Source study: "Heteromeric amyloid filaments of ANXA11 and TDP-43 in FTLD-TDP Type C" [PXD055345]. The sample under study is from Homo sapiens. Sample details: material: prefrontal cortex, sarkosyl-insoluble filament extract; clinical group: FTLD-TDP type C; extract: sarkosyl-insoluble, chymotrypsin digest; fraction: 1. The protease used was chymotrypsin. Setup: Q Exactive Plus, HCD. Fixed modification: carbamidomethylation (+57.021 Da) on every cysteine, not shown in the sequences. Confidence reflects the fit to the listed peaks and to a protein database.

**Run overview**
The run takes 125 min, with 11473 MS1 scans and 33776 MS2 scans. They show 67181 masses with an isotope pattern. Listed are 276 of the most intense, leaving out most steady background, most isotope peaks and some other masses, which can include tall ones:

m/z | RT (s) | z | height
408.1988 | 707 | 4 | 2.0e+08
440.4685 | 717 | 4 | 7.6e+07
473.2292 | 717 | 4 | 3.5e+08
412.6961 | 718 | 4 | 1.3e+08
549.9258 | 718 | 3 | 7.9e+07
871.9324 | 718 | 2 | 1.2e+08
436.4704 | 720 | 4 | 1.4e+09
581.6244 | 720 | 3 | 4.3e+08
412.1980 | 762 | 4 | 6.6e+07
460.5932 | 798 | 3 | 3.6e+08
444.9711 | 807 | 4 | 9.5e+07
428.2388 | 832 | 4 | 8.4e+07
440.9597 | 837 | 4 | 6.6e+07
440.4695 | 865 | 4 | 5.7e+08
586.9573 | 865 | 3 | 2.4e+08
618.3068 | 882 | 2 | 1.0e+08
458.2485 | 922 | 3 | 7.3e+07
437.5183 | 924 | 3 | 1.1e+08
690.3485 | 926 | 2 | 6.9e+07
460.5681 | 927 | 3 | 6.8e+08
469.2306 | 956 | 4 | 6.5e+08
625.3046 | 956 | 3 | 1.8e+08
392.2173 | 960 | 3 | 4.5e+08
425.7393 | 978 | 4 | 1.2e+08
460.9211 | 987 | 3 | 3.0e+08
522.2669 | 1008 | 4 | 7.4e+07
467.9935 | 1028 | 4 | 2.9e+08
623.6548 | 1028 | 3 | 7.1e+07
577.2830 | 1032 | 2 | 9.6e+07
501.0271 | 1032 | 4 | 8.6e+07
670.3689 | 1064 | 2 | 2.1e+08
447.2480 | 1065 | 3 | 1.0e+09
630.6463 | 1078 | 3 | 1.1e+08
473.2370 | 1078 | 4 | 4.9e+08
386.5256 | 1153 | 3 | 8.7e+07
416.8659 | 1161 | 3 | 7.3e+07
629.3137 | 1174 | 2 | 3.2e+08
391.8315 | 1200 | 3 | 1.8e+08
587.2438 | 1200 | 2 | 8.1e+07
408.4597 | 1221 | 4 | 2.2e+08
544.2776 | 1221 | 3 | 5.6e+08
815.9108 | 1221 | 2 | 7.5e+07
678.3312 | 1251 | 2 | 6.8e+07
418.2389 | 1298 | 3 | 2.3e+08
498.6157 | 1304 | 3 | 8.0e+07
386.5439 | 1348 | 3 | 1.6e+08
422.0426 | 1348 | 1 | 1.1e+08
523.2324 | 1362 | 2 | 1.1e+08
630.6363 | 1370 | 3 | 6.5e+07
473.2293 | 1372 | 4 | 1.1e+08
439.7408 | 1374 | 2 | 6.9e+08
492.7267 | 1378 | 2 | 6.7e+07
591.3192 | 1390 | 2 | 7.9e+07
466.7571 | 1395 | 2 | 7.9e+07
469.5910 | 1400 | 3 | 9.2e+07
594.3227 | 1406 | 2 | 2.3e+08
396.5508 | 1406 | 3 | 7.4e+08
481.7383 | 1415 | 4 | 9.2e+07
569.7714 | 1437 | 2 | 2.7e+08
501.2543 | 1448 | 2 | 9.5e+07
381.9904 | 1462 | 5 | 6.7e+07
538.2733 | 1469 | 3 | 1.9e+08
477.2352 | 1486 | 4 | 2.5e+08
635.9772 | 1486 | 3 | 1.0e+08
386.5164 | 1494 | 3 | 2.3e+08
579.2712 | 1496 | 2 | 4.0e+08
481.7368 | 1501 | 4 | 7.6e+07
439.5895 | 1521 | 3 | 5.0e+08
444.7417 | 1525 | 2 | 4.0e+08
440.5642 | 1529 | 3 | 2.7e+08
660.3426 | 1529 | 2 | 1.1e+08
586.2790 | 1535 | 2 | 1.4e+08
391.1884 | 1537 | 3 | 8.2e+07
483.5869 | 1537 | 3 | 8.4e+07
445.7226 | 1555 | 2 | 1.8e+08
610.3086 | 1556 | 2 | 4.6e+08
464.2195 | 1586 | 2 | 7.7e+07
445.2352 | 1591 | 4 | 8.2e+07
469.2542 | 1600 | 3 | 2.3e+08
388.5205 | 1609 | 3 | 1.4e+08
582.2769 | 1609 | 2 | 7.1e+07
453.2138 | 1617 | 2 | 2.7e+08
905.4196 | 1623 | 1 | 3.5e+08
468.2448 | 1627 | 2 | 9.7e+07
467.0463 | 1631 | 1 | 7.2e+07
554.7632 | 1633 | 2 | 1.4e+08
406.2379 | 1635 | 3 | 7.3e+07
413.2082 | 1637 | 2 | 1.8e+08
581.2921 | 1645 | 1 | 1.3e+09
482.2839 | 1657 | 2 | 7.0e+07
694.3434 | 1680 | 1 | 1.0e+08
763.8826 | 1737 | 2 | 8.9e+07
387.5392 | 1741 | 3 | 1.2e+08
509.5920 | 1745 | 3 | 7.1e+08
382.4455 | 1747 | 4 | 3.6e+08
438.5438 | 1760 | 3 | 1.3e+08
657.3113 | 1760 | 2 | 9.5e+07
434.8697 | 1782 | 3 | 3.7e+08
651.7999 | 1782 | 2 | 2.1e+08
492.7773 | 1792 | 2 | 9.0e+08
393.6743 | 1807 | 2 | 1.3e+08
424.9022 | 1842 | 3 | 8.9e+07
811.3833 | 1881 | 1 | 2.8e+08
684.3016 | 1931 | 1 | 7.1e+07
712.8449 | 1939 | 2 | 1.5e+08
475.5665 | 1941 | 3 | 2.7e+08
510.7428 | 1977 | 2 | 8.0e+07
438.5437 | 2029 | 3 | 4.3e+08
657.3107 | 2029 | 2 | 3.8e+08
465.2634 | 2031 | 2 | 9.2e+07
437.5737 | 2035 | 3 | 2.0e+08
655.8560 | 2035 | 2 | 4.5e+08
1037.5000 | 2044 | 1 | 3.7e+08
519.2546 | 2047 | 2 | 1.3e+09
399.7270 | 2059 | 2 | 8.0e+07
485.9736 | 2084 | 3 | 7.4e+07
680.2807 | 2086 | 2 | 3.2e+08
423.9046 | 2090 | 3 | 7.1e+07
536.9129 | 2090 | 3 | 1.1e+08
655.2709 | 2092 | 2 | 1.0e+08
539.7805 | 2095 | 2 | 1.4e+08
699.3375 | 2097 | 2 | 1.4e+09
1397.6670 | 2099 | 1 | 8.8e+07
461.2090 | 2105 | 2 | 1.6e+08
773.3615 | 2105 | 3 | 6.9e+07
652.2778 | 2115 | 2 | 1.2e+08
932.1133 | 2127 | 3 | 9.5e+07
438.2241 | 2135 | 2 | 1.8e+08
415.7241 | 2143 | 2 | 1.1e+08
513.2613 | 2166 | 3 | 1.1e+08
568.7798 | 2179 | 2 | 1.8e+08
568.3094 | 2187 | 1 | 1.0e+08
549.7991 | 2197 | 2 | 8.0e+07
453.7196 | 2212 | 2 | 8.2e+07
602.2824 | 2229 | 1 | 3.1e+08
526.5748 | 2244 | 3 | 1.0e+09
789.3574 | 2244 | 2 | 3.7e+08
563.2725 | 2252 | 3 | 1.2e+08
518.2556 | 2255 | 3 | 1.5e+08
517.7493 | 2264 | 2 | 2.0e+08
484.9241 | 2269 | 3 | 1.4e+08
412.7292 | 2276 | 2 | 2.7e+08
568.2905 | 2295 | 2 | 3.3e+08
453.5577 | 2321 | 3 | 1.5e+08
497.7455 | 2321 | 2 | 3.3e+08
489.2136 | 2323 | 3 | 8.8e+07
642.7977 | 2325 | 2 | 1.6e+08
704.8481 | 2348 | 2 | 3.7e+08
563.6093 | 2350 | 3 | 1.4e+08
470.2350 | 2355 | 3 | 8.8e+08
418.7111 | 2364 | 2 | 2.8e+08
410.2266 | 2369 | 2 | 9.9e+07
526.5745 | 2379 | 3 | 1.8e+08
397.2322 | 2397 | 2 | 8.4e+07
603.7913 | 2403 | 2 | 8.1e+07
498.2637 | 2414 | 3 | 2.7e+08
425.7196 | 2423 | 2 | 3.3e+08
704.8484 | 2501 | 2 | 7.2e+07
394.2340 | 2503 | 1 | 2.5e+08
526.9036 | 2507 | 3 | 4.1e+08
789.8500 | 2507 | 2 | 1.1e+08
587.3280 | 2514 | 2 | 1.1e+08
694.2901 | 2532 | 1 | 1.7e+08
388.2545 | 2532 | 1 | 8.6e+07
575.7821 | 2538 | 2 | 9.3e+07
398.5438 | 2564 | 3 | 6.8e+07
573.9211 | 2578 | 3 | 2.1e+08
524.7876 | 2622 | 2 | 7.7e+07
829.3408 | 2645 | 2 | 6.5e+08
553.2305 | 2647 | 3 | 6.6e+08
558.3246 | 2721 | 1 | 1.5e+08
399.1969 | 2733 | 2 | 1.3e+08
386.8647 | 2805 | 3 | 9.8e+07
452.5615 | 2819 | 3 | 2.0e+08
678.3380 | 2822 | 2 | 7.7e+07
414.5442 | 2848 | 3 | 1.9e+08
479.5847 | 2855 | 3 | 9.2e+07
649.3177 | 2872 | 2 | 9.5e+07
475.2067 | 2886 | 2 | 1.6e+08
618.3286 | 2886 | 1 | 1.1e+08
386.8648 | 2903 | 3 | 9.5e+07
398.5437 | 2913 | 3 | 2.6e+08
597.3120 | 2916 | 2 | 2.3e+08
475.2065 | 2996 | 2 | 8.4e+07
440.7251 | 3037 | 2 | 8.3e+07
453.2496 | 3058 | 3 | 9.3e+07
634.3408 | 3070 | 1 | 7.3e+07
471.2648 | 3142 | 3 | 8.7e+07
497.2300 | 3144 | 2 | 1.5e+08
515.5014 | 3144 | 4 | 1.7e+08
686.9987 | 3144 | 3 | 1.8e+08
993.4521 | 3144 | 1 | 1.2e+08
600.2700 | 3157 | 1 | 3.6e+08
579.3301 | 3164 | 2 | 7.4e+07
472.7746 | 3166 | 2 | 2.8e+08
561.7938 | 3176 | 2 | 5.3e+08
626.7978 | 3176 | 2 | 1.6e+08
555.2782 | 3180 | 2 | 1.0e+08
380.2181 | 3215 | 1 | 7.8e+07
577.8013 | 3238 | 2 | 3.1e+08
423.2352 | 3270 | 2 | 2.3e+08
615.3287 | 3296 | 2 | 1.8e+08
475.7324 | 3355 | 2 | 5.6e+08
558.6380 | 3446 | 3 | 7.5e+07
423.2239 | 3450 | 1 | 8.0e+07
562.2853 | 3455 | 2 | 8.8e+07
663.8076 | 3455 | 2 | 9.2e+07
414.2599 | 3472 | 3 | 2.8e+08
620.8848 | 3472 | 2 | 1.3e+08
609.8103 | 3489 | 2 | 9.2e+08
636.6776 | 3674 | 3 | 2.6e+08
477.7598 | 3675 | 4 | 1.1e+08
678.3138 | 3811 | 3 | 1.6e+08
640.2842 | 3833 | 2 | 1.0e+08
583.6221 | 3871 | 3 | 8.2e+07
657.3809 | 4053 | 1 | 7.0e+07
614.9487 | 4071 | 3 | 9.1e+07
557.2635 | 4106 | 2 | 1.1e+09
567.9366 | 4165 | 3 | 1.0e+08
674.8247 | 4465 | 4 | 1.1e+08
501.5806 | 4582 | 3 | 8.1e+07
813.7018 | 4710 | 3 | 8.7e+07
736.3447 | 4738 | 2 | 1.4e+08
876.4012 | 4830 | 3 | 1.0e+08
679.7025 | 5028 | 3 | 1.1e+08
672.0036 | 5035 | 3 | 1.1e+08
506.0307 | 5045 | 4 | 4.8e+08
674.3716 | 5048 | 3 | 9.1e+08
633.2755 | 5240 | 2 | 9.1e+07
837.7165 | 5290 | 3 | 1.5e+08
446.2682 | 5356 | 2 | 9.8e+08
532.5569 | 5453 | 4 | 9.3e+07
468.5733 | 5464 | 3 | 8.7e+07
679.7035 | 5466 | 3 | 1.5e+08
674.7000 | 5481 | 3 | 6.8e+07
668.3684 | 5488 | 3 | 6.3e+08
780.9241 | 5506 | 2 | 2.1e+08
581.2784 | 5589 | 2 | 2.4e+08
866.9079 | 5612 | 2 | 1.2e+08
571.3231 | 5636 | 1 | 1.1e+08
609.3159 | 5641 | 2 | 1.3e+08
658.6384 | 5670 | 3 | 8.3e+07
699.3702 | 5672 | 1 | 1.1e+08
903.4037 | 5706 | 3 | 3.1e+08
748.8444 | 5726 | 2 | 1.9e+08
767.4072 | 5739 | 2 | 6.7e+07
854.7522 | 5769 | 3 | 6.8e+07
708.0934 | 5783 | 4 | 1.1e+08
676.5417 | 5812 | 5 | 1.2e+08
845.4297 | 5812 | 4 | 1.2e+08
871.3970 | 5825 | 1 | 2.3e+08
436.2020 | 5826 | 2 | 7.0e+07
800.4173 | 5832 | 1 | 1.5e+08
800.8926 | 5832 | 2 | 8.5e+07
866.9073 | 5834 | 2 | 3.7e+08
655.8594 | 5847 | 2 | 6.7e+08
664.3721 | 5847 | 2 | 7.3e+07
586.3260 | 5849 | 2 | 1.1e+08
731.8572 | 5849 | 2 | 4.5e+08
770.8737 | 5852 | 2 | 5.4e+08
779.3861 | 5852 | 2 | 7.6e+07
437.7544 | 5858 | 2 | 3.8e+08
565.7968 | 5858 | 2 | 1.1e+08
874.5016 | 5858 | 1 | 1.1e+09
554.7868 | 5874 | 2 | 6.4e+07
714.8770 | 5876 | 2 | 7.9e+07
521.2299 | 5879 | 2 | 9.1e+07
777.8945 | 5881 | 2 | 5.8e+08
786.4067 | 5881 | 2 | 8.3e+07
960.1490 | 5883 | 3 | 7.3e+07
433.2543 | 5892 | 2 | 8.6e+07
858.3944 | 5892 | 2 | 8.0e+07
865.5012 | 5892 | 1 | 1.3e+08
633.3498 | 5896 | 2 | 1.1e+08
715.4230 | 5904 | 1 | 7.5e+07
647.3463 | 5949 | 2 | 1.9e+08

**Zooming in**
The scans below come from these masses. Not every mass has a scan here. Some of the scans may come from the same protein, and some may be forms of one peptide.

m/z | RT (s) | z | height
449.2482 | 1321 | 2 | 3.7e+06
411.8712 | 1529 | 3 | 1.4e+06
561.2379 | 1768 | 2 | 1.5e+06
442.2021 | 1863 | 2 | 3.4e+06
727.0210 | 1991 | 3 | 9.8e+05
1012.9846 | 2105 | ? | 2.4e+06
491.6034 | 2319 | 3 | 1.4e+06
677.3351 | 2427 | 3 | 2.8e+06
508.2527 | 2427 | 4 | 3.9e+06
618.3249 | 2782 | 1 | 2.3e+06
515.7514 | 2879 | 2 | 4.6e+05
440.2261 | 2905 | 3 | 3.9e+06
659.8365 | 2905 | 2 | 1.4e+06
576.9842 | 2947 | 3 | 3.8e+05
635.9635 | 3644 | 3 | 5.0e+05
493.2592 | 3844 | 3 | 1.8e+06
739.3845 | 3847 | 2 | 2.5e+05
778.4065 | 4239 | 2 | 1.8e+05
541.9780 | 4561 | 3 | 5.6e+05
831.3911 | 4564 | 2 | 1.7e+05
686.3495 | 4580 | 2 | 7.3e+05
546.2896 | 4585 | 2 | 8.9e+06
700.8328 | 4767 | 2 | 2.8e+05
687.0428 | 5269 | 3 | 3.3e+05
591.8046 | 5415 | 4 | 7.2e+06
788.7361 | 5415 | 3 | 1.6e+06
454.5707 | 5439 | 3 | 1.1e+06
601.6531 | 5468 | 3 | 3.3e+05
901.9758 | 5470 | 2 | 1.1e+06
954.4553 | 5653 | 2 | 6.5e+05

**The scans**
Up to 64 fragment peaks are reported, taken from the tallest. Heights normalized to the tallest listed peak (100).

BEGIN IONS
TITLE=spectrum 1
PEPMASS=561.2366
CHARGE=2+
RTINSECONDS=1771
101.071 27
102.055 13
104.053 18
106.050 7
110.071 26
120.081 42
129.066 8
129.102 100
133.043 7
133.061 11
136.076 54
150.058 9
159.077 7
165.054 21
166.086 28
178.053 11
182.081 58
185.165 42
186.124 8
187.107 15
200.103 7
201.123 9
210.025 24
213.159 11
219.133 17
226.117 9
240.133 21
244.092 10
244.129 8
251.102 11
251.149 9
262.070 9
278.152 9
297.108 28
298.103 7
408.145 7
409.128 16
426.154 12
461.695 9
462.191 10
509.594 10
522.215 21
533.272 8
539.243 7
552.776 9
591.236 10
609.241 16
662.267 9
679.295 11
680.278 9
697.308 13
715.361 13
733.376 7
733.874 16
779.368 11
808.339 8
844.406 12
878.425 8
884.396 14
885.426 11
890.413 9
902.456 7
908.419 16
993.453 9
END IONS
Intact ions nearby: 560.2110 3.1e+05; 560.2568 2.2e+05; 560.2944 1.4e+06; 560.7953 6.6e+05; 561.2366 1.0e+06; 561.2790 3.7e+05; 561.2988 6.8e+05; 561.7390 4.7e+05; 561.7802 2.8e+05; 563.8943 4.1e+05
Labelled peaks:
ion	m/z
a1	101.071
imm. H	110.071
imm. C(cam)	133.043
imm. Y	136.076
y1	182.081
y2	297.108
b3-H2O	408.145
b3-NH3	409.128
b3	426.154
b8-H2O++	461.695
b8-NH3++	462.191
b4-NH3	522.215
b4	539.243
b5-NH3	609.241
b6-H2O	679.295
b6-NH3	680.278
b6	697.308
b7-NH3	808.339
Plausible peptides:
  QCHLSAQDY 0.99

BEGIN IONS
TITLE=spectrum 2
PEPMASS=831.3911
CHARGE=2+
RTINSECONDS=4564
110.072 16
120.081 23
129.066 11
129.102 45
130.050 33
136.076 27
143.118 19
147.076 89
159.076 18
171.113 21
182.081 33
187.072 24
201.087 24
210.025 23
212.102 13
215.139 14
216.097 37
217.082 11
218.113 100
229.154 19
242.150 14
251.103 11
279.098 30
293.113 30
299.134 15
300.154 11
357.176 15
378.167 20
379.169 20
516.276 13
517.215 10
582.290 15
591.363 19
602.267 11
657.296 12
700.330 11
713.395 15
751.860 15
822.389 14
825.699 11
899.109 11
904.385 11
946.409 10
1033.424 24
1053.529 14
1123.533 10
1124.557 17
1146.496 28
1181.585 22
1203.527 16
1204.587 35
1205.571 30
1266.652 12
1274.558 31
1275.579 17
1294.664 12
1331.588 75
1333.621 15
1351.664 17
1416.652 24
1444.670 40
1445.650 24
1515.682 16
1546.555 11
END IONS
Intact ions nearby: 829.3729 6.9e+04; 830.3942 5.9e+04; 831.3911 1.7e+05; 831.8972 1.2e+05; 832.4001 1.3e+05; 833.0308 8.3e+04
Labelled peaks:
ion	m/z
y1-H2O	129.066
y1-NH3	130.050
AV-CO internal	143.118
y1	147.076
b2	159.076
AV internal	171.113
y2-NH3	201.087
y2	218.113
LGA internal	242.150
AVE internal	300.154
y6	516.276
b9++	517.215
b11++	602.267
b13-H2O++	657.296
parent-H2O++	822.389
b8	904.385
b9	1033.424
b10	1146.496
b11	1203.527
b12	1274.558
b13	1331.588
b14	1444.670
Plausible peptides:
  SAVEDRMDELGAGIAQ 0.99

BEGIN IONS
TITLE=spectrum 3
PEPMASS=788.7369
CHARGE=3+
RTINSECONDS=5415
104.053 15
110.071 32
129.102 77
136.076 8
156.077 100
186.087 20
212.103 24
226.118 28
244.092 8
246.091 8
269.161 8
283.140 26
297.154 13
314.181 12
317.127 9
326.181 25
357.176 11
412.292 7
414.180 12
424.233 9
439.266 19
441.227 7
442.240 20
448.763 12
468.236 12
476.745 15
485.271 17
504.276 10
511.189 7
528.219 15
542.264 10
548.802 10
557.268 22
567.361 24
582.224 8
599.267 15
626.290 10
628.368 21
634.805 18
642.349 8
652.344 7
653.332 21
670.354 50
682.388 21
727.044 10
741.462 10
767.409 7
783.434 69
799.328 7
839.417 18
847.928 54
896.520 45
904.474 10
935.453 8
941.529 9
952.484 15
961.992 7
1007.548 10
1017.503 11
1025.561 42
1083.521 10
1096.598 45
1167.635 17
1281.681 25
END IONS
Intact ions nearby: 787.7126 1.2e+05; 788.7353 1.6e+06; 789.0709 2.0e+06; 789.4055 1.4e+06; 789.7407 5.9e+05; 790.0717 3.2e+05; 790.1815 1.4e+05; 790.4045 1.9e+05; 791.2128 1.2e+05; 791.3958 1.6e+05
Labelled peaks:
ion	m/z
imm. M	104.053
imm. H	110.071
y1	156.077
b2	186.087
PN internal	212.103
QD internal	244.092
MN internal	246.091
y2	269.161
PNA internal	283.140
b3-NH3	297.154
b3	314.181
NAM internal	317.127
y3	326.181
QDL internal	357.176
KLGL internal	412.292
PNAM internal	414.180
b4-H2O	424.233
y4	439.266
b8++	441.227
b4	442.240
y8++	448.763
b9-NH3++	468.236
b9++	476.745
KQDL internal	485.271
y9-H2O++	504.276
PNAMN internal	528.219
b10++	542.264
y10++	548.802
b5	557.268
y5	567.361
b12-NH3++	626.290
b12++	634.805
b6-H2O	652.344
b6	670.354
y6	682.388
y20+++	727.044
b7	767.409
y7	783.434
y16-NH3++	839.417
y16++	847.928
y8	896.520
y17++	904.474
b9-NH3	935.453
b9	952.484
y18++	961.992
y9-H2O	1007.548
y19-NH3++	1017.503
y9	1025.561
b10	1083.521
y10	1096.598
y11	1167.635
y12	1281.681
Plausible peptides:
  ANKQDLPNAMNAAEITDKLGLH 0.99

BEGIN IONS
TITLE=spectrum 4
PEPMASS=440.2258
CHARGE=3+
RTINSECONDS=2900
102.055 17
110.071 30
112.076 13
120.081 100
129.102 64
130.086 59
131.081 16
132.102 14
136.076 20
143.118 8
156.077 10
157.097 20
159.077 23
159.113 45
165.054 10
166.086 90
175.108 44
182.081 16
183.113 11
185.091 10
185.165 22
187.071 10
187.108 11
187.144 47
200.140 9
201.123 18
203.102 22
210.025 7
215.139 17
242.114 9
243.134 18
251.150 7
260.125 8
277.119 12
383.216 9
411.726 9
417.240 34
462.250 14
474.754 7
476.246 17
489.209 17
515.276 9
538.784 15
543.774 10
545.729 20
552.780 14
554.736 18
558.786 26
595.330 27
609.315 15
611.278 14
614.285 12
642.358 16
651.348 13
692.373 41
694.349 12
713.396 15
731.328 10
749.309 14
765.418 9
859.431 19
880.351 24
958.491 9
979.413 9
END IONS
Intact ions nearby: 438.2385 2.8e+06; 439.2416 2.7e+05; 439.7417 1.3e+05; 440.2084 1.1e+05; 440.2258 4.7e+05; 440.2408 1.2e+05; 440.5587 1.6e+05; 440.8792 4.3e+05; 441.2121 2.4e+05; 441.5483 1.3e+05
Labelled peaks:
ion	m/z
imm. E	102.055
imm. H	110.071
imm. F	120.081
y1	166.086
a2	175.108
b2-H2O	185.091
b2	203.102
TSA-H2O internal	242.114
TSA internal	260.125
y2-H2O	277.119
y4	489.209
y9++	515.276
y10++	558.786
y11++	609.315
y6	731.328
y7	859.431
y8	958.491
Plausible peptides:
  TTSAVKELHGEF 0.99

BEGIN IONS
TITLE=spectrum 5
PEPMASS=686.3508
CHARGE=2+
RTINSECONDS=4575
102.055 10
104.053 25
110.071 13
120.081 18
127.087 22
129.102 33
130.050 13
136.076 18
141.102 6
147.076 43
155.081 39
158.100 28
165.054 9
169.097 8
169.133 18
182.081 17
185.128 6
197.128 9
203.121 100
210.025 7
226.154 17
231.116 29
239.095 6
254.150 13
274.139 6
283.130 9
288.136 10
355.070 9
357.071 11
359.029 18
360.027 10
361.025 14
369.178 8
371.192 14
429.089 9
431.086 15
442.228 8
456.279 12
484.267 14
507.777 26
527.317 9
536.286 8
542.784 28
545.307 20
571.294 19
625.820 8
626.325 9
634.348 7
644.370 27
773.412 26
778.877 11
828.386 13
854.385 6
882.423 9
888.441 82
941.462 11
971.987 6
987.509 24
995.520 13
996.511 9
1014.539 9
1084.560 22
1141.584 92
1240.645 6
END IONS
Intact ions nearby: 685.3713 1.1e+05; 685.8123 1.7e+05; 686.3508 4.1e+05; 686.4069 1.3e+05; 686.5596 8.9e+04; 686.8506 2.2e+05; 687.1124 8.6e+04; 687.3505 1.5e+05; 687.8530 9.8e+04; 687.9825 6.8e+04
Labelled peaks: none made
Plausible peptides: none found

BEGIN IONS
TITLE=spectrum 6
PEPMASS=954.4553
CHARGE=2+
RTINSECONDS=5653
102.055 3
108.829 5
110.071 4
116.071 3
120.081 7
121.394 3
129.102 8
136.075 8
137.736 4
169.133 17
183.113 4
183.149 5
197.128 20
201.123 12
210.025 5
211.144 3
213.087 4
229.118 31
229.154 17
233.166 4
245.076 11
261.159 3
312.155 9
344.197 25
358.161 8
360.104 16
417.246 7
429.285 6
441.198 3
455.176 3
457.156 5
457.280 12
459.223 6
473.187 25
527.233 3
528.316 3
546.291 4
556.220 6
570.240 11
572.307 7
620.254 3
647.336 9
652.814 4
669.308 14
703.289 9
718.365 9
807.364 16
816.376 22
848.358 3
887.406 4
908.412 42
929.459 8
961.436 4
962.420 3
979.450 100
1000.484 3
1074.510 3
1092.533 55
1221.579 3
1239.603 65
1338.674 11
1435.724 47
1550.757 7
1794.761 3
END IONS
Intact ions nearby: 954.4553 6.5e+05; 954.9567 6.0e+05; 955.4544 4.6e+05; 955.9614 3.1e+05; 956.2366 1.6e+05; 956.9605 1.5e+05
Labelled peaks:
ion	m/z
imm. E	102.055
imm. F	120.081
PV-CO internal	169.133
PV internal	197.128
a2	201.123
DP internal	213.087
b2	229.118
FI-CO internal	233.166
DE internal	245.076
FI internal	261.159
DPV internal	312.155
PVF internal	344.197
b3	358.161
DED internal	360.104
y3	417.246
EDPV internal	441.198
b4-H2O	455.176
DEDP internal	457.156
PVFI internal	457.280
DPVF internal	459.223
b4	473.187
PVFIA internal	528.316
y4	546.291
b5	570.240
y5	647.336
b6	669.308
y12++	718.365
y6	807.364
b7	816.376
y7	908.412
b8	929.459
y8-H2O	961.436
y8-NH3	962.420
y8	979.450
y9	1092.533
y10	1239.603
y11	1338.674
y12	1435.724
y13	1550.757
Plausible peptides:
  IDEDPVFIATCTEREL 0.99

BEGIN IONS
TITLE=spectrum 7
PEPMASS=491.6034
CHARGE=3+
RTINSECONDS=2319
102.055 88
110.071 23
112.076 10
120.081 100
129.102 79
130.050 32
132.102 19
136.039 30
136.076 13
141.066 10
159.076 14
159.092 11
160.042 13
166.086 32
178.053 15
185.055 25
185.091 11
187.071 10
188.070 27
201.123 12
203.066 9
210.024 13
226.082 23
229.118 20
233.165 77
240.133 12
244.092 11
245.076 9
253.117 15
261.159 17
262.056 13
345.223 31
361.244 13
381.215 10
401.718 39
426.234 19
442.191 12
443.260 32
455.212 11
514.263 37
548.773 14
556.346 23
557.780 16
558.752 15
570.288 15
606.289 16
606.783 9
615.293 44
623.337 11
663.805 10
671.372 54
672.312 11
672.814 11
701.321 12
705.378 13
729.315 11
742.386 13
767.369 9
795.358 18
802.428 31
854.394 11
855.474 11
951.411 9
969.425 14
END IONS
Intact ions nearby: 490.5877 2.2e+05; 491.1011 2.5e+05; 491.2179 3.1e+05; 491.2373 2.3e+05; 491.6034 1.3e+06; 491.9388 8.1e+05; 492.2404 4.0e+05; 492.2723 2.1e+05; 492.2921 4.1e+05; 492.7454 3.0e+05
Labelled peaks:
ion	m/z
imm. E	102.055
y1	132.102
y3	361.244
y7++	401.718
b4-NH3	426.234
b4	443.260
b5	556.346
b6	671.372
y6	705.378
y7	802.428
Plausible peptides:
  KSVQIDPSEQKTL 0.99

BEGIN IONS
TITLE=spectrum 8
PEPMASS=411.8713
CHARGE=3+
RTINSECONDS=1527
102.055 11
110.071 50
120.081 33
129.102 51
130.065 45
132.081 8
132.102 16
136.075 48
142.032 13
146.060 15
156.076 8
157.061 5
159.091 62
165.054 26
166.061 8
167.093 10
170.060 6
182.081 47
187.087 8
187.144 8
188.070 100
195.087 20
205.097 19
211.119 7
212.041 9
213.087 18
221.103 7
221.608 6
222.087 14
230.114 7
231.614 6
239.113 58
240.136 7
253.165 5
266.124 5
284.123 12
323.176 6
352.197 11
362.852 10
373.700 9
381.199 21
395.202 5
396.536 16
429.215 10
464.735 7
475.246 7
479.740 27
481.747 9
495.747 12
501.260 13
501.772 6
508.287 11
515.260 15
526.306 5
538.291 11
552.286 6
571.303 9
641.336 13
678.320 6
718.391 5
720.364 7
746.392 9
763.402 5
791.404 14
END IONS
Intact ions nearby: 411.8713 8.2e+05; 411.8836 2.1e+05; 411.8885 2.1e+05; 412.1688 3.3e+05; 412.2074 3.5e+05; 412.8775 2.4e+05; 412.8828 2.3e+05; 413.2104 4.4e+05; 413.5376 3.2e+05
Labelled peaks:
ion	m/z
imm. E	102.055
imm. H	110.071
imm. W	159.091
y1-H2O	187.087
y1	205.097
a2	211.119
b2-H2O	221.103
b2	239.113
PDA internal	284.123
b3	352.197
b6++	373.700
KEH internal	395.202
b8++	479.740
HLKE internal	508.287
b9++	515.260
b6	746.392
Plausible peptides:
  THLKEHPDAW 0.99

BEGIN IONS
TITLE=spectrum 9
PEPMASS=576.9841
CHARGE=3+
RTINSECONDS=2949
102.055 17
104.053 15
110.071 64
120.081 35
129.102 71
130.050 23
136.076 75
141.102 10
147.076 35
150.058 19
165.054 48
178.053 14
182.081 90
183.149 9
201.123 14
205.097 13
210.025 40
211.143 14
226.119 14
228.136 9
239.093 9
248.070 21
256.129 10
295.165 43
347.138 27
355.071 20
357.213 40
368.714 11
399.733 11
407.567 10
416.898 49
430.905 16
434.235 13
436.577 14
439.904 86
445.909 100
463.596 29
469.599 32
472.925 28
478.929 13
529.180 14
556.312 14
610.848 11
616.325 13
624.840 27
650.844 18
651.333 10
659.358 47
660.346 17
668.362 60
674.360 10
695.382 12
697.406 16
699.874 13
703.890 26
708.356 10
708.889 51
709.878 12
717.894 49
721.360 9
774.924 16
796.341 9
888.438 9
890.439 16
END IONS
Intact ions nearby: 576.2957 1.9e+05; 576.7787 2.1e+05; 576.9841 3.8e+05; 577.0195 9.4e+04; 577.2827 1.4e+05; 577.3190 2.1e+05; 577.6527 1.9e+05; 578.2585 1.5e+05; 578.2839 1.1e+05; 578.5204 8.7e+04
Labelled peaks:
ion	m/z
imm. E	102.055
imm. H	110.071
imm. Y	136.076
y1	182.081
b4++	228.136
y2	295.165
b7++	399.733
b10++	556.312
b11-NH3++	616.325
b11++	624.840
b12-H2O++	659.358
b12++	668.362
b6	697.406
b13-H2O++	708.889
b13++	717.894
Plausible peptides:
  QRLGNKTEIAHSVLY 0.99

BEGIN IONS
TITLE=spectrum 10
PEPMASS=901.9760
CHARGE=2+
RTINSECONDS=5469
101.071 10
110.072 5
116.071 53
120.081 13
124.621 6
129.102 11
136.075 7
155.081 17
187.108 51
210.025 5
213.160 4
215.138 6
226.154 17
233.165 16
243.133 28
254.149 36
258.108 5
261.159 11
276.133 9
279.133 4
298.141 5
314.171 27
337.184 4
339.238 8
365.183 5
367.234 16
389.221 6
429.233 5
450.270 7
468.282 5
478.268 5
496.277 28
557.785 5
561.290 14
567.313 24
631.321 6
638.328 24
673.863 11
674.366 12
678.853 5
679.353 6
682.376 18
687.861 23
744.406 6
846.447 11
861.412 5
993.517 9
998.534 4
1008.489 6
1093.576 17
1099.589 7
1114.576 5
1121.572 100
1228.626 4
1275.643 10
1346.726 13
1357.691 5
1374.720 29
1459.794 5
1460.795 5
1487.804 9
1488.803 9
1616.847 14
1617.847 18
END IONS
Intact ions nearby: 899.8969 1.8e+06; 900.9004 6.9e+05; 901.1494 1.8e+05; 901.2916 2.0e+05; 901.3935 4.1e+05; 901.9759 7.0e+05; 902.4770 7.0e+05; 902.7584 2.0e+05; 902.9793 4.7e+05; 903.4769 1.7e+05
Labelled peaks:
ion	m/z
imm. Q	101.071
y1	116.071
imm. F	120.081
PG internal	155.081
y2	187.108
VL internal	213.160
LE-CO internal	215.138
a2	233.165
LE internal	243.133
PGV internal	254.149
QE internal	258.108
b2	261.159
FQ internal	276.133
y3-H2O	298.141
LEA internal	314.171
PGVL internal	367.234
b3	389.221
y4	429.233
PGVLE internal	496.277
b9++	561.290
y6-H2O	567.313
b11++	638.328
b12-H2O++	678.853
b12-NH3++	679.353
y7	682.376
b12++	687.861
b13++	744.406
b7	846.447
b8	993.517
a9	1093.576
b9	1121.572
b11	1275.643
a12	1346.726
b12-NH3	1357.691
b12	1374.720
b13	1487.804
b13 isotope	1488.803
b14	1616.847
b14 isotope	1617.847
Plausible peptides:
  IFQETARFQPGVLEAP 0.99

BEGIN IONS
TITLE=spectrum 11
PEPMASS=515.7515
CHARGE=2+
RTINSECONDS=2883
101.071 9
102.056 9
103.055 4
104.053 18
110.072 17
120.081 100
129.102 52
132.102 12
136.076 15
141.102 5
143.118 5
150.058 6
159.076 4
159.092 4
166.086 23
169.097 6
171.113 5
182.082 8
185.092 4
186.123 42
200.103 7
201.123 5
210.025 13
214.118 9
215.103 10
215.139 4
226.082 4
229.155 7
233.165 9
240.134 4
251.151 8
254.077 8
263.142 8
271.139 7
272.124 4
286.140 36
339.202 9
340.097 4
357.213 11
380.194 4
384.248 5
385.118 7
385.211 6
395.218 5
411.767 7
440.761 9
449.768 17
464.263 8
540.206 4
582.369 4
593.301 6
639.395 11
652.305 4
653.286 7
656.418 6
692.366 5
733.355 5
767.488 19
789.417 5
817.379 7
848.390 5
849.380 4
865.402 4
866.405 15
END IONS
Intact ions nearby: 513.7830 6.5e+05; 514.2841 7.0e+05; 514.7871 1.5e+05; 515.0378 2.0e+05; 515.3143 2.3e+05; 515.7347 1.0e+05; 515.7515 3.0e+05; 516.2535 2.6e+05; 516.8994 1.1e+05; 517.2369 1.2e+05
Labelled peaks:
ion	m/z
imm. E	102.056
imm. H	110.072
imm. F	120.081
y1	166.086
a2	186.123
b2	214.118
LHE internal	380.194
b4	464.263
b5	593.301
b7-H2O	733.355
y7	817.379
b8-NH3	848.390
b8	865.402
Plausible peptides:
  NVLHEGTNF 0.95

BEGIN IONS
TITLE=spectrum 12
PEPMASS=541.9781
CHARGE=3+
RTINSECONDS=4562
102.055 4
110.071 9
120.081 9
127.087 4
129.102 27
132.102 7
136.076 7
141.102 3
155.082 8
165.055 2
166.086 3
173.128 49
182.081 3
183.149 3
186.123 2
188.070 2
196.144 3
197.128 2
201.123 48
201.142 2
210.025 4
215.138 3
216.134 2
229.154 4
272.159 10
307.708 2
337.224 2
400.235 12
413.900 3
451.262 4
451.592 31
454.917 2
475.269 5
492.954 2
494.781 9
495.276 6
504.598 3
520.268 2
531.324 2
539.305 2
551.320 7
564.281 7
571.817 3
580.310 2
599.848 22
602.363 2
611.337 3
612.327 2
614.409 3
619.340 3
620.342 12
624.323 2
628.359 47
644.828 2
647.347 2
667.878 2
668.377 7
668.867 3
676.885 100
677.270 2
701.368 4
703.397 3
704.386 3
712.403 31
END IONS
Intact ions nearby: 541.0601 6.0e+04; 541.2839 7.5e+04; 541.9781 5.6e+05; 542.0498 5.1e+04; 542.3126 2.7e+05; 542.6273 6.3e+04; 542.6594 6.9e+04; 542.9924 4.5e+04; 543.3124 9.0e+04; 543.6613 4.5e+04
Labelled peaks:
ion	m/z
imm. E	102.055
PG-CO internal	127.087
y1	132.102
PG internal	155.082
a2	173.128
b2	201.123
b3	272.159
y5++	307.708
y8++	451.262
y13+++	451.592
y14+++	475.269
y9++	494.781
y10++	551.320
y11++	599.848
y5	614.409
y12++	628.359
y13-H2O++	667.878
y13-NH3++	668.377
b14++	668.867
y13++	676.885
y14-H2O++	703.397
y14++	712.403
Plausible peptides:
  SLAPGPISGTEGLRRL 0.99

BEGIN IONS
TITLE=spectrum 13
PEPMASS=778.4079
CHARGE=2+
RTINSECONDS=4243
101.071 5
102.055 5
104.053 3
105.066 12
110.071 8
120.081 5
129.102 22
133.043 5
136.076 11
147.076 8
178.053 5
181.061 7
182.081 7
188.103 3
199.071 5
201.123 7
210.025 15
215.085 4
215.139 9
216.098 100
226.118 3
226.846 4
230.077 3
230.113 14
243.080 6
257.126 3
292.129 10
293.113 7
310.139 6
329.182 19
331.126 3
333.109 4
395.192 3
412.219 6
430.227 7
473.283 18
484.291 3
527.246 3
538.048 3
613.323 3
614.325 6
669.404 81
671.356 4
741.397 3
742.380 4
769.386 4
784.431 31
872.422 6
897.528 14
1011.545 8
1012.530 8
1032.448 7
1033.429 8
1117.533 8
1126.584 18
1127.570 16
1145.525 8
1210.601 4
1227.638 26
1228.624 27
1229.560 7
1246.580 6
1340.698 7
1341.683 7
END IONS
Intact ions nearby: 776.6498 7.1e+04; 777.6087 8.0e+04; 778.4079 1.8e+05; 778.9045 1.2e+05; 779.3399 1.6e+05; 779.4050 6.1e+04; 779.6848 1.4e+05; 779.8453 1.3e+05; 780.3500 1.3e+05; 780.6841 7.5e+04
Labelled peaks: none made
Plausible peptides: unidentified

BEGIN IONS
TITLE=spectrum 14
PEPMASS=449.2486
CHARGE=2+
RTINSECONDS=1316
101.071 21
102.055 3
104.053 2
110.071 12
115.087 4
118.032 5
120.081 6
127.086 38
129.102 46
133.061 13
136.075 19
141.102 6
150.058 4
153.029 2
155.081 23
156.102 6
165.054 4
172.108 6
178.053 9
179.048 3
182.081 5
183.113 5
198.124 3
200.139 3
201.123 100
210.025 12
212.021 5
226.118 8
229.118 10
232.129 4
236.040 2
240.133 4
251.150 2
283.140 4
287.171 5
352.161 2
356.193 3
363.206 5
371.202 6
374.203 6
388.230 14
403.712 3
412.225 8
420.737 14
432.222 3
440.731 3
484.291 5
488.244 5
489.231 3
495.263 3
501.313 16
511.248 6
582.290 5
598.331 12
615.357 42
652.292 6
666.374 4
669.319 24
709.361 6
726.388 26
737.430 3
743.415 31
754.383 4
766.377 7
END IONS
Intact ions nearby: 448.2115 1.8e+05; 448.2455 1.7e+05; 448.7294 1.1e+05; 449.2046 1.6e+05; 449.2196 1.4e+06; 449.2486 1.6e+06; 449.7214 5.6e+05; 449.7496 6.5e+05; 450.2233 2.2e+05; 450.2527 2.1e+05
Labelled peaks:
ion	m/z
imm. Q	101.071
a2	127.086
y1	133.061
b2	155.081
y2	232.129
b3	283.140
QNI internal	356.193
y3-NH3	371.202
y3	388.230
y7-NH3++	412.225
y7++	420.737
parent-NH3++	440.731
y4-NH3	484.291
y4	501.313
y5-NH3	598.331
y5	615.357
b6	666.374
y6-NH3	726.388
y6	743.415
Plausible peptides:
  GPQNIRVN 0.99

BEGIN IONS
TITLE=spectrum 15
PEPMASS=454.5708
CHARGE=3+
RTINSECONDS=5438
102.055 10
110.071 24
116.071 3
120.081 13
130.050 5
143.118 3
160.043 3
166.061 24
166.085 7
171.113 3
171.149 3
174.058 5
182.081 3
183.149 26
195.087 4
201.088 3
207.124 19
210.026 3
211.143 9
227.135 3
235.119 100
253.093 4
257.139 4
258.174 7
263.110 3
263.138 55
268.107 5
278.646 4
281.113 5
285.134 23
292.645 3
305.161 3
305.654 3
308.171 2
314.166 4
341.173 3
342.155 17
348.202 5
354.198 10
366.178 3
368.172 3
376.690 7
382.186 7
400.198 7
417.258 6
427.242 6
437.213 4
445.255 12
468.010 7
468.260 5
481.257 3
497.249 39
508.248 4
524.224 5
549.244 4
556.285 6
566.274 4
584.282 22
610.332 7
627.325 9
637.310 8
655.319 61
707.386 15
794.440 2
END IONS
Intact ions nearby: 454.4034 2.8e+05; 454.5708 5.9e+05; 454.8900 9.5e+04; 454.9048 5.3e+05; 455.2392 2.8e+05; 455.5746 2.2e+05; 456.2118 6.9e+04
Labelled peaks:
ion	m/z
imm. E	102.055
imm. H	110.071
imm. F	120.081
GL-CO internal	143.118
y1	166.085
GL internal	171.113
PL-CO internal	183.149
HG internal	195.087
EA internal	201.088
PH-CO internal	207.124
PL internal	211.143
PH internal	235.119
a2	257.139
y2	263.138
b2	285.134
b5++	292.645
HGL internal	308.171
b3	342.155
LPH internal	348.202
y6++	354.198
b7++	376.690
y3-H2O	382.186
y3	400.198
HGLE internal	437.213
PLPH internal	445.255
y4	497.249
a5	556.285
b5-H2O	566.274
b5	584.282
y5	610.332
a6	627.325
b6-H2O	637.310
b6	655.319
y6	707.386
Plausible peptides:
  FHGLEAPLPHPF 0.99

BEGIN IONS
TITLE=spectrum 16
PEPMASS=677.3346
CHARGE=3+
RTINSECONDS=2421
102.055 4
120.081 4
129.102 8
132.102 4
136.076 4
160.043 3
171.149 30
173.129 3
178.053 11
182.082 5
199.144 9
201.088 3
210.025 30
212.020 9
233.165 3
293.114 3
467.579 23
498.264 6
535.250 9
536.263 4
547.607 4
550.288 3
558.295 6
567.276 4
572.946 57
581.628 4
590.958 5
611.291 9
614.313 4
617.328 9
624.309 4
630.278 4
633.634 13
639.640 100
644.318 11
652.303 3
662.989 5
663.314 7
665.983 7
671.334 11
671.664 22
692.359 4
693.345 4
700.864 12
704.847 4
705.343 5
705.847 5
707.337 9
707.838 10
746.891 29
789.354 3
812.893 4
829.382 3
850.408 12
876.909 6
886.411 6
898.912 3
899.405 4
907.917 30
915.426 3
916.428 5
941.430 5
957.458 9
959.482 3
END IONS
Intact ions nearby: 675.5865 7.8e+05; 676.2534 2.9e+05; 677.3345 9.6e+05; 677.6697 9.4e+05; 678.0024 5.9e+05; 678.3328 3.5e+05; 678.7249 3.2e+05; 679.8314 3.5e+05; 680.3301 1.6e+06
Labelled peaks:
ion	m/z
imm. E	102.055
y1	132.102
a2	171.149
b2	199.144
b9++	536.263
y9++	558.295
y14+++	572.946
y15+++	611.291
y10-NH3++	614.313
y5	617.328
b6	630.278
parent-H2O+++	671.334
parent-NH3+++	671.664
y11-NH3++	692.359
y11++	700.864
b12++	707.337
b12++ isotope	707.838
y14-NH3++	850.408
b15-NH3++	876.909
y15-NH3++	907.917
b8	915.426
y15++	916.428
b16-NH3++	941.430
y16-NH3++	957.458
y8	959.482
Plausible peptides:
  VVDSNDRERVNEAREEL 0.90

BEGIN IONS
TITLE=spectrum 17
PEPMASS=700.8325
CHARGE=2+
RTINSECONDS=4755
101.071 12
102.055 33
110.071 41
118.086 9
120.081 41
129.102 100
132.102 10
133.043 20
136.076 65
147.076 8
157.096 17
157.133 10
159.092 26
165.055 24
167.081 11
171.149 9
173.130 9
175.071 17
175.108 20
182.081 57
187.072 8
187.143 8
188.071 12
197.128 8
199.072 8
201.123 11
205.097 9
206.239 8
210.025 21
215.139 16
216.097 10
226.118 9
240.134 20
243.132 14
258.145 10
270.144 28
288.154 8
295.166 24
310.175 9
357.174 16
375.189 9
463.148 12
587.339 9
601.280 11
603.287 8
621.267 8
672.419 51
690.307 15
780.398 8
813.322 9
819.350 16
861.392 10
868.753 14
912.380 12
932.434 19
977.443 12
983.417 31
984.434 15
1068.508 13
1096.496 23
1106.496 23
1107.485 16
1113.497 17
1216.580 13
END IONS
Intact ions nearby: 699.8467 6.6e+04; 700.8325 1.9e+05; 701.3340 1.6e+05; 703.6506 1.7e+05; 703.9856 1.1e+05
Labelled peaks:
ion	m/z
imm. E	102.055
imm. Y	136.076
a2	147.076
b2	175.071
y1	182.081
b3-H2O	270.144
b3	288.154
y2	295.166
b4-H2O	357.174
b4	375.189
SMDE internal	463.148
b6	621.267
y6	780.398
b9	977.443
y9-NH3	1096.496
b10	1106.496
y9	1113.497
Plausible peptides:
  SSLSMDEKVELY 0.99

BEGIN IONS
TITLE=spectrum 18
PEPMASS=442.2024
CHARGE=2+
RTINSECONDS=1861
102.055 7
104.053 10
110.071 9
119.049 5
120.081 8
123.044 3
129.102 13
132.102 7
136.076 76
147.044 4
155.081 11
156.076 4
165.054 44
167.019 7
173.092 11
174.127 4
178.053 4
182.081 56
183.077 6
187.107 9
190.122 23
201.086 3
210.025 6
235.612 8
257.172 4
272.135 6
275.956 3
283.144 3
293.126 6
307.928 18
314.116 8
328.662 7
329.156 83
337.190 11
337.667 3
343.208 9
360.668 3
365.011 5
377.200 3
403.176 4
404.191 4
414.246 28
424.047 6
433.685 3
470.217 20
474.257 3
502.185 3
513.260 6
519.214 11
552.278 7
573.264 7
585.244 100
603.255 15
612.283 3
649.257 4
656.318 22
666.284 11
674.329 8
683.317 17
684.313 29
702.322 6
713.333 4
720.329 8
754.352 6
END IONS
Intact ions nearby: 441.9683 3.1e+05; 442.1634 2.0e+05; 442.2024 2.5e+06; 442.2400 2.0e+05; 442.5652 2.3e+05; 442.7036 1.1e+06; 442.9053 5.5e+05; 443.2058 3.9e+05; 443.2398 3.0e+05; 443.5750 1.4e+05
Labelled peaks:
ion	m/z
a1	102.055
imm. M	104.053
imm. Y	136.076
a2	173.092
y1	182.081
b2-H2O	183.077
b2	201.086
b4-H2O++	235.612
RD internal	272.135
b5-H2O++	293.126
b3-H2O	314.116
MRD internal	403.176
parent-NH3++	433.685
b4-H2O	470.217
y4	552.278
b5-H2O	585.244
b5	603.255
y5-NH3	666.284
a6	674.329
y5	683.317
b6-H2O	684.313
b6	702.322
y6	754.352
Plausible peptides:
  EAMRDVY 0.99

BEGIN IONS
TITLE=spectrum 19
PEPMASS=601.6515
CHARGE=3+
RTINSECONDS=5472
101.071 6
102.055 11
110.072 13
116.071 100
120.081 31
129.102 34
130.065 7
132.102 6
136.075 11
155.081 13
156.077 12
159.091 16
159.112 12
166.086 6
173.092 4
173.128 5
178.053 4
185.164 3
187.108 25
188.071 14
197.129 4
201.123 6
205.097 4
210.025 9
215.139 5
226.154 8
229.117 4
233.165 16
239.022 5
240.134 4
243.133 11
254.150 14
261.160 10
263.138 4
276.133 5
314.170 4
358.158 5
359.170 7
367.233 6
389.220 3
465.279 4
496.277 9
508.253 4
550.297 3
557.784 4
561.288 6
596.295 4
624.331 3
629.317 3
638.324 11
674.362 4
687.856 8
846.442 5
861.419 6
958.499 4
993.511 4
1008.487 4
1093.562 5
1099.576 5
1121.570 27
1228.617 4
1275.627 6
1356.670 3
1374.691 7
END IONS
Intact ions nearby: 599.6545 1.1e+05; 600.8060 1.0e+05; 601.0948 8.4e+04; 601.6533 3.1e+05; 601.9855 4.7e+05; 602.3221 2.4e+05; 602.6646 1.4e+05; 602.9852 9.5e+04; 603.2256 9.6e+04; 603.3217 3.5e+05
The same neutral mass as scan 10, in a different charge state and at about the same time. Recurring here: that scan's b9, b9++, b11, b11++, b12, b12++, y1 and y2.
Labelled peaks:
ion	m/z
imm. Q	101.071
imm. E	102.055
y1	116.071
imm. F	120.081
PG internal	155.081
TA internal	173.092
y2	187.108
LE-CO internal	215.139
a2	233.165
LE internal	243.133
PGV internal	254.150
b2	261.160
FQ internal	276.133
LEA internal	314.170
PGVL internal	367.233
b3	389.220
PGVLE internal	496.277
b9++	561.288
b11-H2O++	629.317
b11++	638.324
b12++	687.856
b7	846.442
b8	993.511
b9	1121.570
b11	1275.627
b12	1374.691
Plausible peptides:
  IFQETARFQPGVLEAP 0.99

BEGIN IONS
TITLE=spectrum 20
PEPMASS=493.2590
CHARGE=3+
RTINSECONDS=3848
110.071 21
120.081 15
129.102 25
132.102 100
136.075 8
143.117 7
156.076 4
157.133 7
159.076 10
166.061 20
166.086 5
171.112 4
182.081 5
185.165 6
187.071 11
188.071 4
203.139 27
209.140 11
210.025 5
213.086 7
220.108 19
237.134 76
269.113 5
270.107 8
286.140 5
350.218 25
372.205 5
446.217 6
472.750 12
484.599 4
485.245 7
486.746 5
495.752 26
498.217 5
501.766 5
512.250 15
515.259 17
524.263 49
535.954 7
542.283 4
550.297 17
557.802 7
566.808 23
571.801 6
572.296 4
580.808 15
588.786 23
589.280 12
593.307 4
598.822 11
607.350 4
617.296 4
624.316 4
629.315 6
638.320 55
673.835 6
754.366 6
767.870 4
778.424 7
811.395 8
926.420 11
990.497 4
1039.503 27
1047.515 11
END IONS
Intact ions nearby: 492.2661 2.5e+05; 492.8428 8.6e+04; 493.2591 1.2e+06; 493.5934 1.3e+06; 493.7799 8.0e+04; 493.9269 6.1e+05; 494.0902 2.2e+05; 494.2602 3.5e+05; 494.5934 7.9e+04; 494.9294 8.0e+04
Labelled peaks:
ion	m/z
imm. H	110.071
y1	132.102
GL-CO internal	143.117
EG-CO internal	159.076
GL internal	171.112
EG internal	187.071
y2	203.139
a2	209.140
PD internal	213.086
b2	237.134
GPD internal	270.107
DGL internal	286.140
b3	350.218
b10-H2O++	486.746
b10++	495.752
PDGLD internal	498.217
b11-H2O++	515.259
b11++	524.263
b12-H2O++	571.801
b12-NH3++	572.296
b12++	580.808
b5	607.350
b13-H2O++	629.315
b13++	638.320
b14++	673.835
b8	778.424
b10	990.497
b11	1047.515
Plausible peptides:
  VHLKEGGGPDGLDAL 0.99

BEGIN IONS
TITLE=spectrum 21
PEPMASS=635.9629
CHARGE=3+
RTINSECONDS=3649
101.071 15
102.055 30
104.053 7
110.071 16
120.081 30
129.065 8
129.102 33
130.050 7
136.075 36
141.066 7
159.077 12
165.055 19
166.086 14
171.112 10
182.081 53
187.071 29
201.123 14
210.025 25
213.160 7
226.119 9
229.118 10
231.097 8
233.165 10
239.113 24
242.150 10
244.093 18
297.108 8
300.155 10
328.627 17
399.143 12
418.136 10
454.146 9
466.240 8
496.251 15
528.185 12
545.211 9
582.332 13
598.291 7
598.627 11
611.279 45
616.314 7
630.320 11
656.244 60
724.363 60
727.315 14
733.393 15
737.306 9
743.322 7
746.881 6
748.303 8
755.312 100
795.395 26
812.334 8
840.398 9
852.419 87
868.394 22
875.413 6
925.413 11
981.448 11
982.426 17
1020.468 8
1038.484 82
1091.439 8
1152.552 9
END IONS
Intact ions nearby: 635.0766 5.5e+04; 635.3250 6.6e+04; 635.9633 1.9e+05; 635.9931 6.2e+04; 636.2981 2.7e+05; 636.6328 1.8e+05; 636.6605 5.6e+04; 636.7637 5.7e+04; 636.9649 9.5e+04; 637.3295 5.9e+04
Labelled peaks:
ion	m/z
imm. Q	101.071
imm. E	102.055
imm. H	110.071
GA internal	129.065
imm. Y	136.075
GT-H2O internal	141.066
GT internal	159.077
LG internal	171.112
y1	182.081
GE internal	187.071
LD-CO internal	201.123
VL internal	213.160
LD internal	229.118
b2	239.113
GAL internal	242.150
GEG internal	244.093
LGE internal	300.155
b5++	328.627
b3	399.143
CEQ internal	418.136
y4	496.251
b4	528.185
y5	611.279
b5	656.244
y6	724.363
a6	727.315
b6-H2O	737.306
b6	755.312
y7	795.395
a7	840.398
y8	852.419
b7	868.394
b8	925.413
y9	981.448
y10-H2O	1020.468
y10	1038.484
Plausible peptides:
  THCEQVLGEGALDRGTY 0.99

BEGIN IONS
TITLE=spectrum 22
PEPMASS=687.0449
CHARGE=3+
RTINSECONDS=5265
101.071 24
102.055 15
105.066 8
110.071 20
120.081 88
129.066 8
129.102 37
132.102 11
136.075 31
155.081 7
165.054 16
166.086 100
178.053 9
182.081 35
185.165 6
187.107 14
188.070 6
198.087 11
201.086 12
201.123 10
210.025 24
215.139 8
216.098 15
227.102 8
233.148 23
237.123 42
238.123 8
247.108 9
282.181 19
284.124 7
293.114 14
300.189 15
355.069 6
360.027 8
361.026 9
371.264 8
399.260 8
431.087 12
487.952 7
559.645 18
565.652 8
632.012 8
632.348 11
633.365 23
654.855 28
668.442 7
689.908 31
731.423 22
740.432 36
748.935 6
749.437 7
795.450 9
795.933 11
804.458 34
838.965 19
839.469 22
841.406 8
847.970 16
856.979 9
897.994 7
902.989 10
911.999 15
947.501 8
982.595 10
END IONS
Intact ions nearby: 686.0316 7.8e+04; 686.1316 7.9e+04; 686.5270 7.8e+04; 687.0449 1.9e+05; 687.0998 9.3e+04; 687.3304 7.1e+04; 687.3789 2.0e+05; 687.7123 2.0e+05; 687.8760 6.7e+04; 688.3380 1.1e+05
Labelled peaks:
ion	m/z
imm. Q	101.071
imm. E	102.055
imm. F	120.081
PG internal	155.081
y1	166.086
b2	187.107
QS-H2O internal	198.087
SL internal	201.123
IT internal	215.139
QS internal	216.098
y2	237.123
b3-H2O	282.181
PGE internal	284.124
b3	300.189
a4	371.264
b4	399.260
b12++	633.365
b13++	689.908
b14-H2O++	731.423
b14++	740.432
b15-H2O++	795.450
b15-NH3++	795.933
b15++	804.458
b16-H2O++	838.965
b16-NH3++	839.469
b16++	847.970
b17-H2O++	902.989
b17++	911.999
b9	982.595
Plausible peptides:
  VSLVKDLARPGEITQSQAF 0.99

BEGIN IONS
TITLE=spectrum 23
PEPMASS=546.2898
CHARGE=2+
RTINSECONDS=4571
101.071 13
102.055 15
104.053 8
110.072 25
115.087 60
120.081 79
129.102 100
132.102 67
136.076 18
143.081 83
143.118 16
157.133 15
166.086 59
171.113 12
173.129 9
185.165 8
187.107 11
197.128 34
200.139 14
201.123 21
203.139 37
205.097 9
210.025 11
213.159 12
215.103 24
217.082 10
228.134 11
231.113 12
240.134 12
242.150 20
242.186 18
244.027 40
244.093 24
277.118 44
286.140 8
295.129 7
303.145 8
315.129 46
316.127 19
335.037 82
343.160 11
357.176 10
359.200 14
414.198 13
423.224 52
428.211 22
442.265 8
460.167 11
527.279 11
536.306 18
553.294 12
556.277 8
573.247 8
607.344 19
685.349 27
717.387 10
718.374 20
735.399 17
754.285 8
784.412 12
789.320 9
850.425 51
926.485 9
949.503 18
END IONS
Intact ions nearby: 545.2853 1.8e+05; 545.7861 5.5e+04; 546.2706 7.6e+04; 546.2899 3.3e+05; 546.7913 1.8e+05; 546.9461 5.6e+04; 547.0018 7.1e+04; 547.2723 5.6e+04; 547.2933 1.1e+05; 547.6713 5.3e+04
Labelled peaks:
ion	m/z
imm. Q	101.071
imm. E	102.055
a2	115.087
imm. F	120.081
b2	143.081
y1	166.086
b3	242.150
y2-H2O	277.118
AVD internal	286.140
y2	295.129
DQA internal	315.129
VDQ internal	343.160
b4	357.176
y6-H2O++	359.200
AVDQ internal	414.198
y3	423.224
DQAL internal	428.211
ALKE internal	442.265
y4	536.306
b6	556.277
y5	607.344
y6-H2O	717.387
y6-NH3	718.374
y6	735.399
y7	850.425
b9	926.485
y8	949.503
Plausible peptides:
  AAVDQALKEF 0.99

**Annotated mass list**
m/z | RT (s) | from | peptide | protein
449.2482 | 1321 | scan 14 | GPQNIRVN | DECR2
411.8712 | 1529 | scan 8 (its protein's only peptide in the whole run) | THLKEHPDAW | XPO1 (rests on one peptide)
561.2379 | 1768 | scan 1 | QCHLSAQDY | ANKS1B (or a close relative)
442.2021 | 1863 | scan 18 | EAMRDVY | MAPK3
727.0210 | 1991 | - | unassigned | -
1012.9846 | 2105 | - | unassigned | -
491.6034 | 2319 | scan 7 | KSVQIDPSEQKTL | ANKS1B (or a close relative)
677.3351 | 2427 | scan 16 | VVDSNDRERVNEAREEL | ARF1 (or a close relative)
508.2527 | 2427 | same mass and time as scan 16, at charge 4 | VVDSNDRERVNEAREEL | ARF1 (or a close relative)
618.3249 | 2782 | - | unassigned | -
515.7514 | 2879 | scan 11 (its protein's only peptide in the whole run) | NVLHEGTNF | ILK (rests on one peptide)
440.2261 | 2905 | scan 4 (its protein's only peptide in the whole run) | TTSAVKELHGEF | GPM6B (rests on one peptide)
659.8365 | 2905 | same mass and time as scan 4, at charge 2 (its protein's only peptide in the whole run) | TTSAVKELHGEF | GPM6B (rests on one peptide)
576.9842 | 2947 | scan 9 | QRLGNKTEIAHSVLY | DECR2
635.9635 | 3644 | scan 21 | THCEQVLGEGALDRGTY | TRIM47
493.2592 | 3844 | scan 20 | VHLKEGGGPDGLDAL | PGBD5
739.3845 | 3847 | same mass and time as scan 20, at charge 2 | VHLKEGGGPDGLDAL | PGBD5
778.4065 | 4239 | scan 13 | unassigned | -
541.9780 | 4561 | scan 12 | SLAPGPISGTEGLRRL | DECR2
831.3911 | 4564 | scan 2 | SAVEDRMDELGAGIAQ | TRIM47
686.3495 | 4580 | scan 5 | unassigned | -
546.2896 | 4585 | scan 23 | AAVDQALKEF | DECR2
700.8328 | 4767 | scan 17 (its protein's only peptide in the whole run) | SSLSMDEKVELY | COX4I1 (rests on one peptide)
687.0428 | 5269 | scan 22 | VSLVKDLARPGEITQSQAF | VPS26B
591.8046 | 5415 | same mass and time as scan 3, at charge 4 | ANKQDLPNAMNAAEITDKLGLH | ARF1 (or a close relative)
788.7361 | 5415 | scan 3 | ANKQDLPNAMNAAEITDKLGLH | ARF1 (or a close relative)
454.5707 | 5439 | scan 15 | FHGLEAPLPHPF | TRIM47
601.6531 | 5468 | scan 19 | IFQETARFQPGVLEAP | MAPK3
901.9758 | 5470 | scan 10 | IFQETARFQPGVLEAP | MAPK3
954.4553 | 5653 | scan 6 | IDEDPVFIATCTEREL | PGBD5

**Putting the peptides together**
- Scans 1 and 7: 2 peptides of Isoform 2 of Ankyrin repeat and sterile alpha motif domain-containing protein 1B (ANKS1B, Q7Z6G8-2). These scans cover residues 4-12 and 388-400 of its 426 residues. Each could also come from a close relative.
- Scans 2, 15 and 21: 3 peptides of E3 ubiquitin-protein ligase TRIM47 (TRIM47, Q96LD4). These scans cover residues 233-248, 466-482 and 533-544 of its 638 residues.
- Scans 3 and 16: 2 peptides of ADP-ribosylation factor 1 (ARF1, P84077). These scans cover residues 91-107 and 125-146 of its 181 residues. Each could also come from a close relative.
- Scans 6 and 20: 2 peptides of PiggyBac transposable element-derived protein 5 (PGBD5, Q8N414). These scans cover residues 260-275 and 301-315 of its 524 residues.
- Scans 9, 12, 14 and 23: 4 peptides of Peroxisomal 2,4-dienoyl-CoA reductase [(3E)-enoyl-CoA-producing] (DECR2, Q9NUI1). These scans cover residues 95-104, 197-220 and 237-251 of its 292 residues.
- Scans 10, 18 and 19: 2 peptides of Mitogen-activated protein kinase 3 (MAPK3, P27361). These scans cover residues 113-119 and 364-379 of its 379 residues.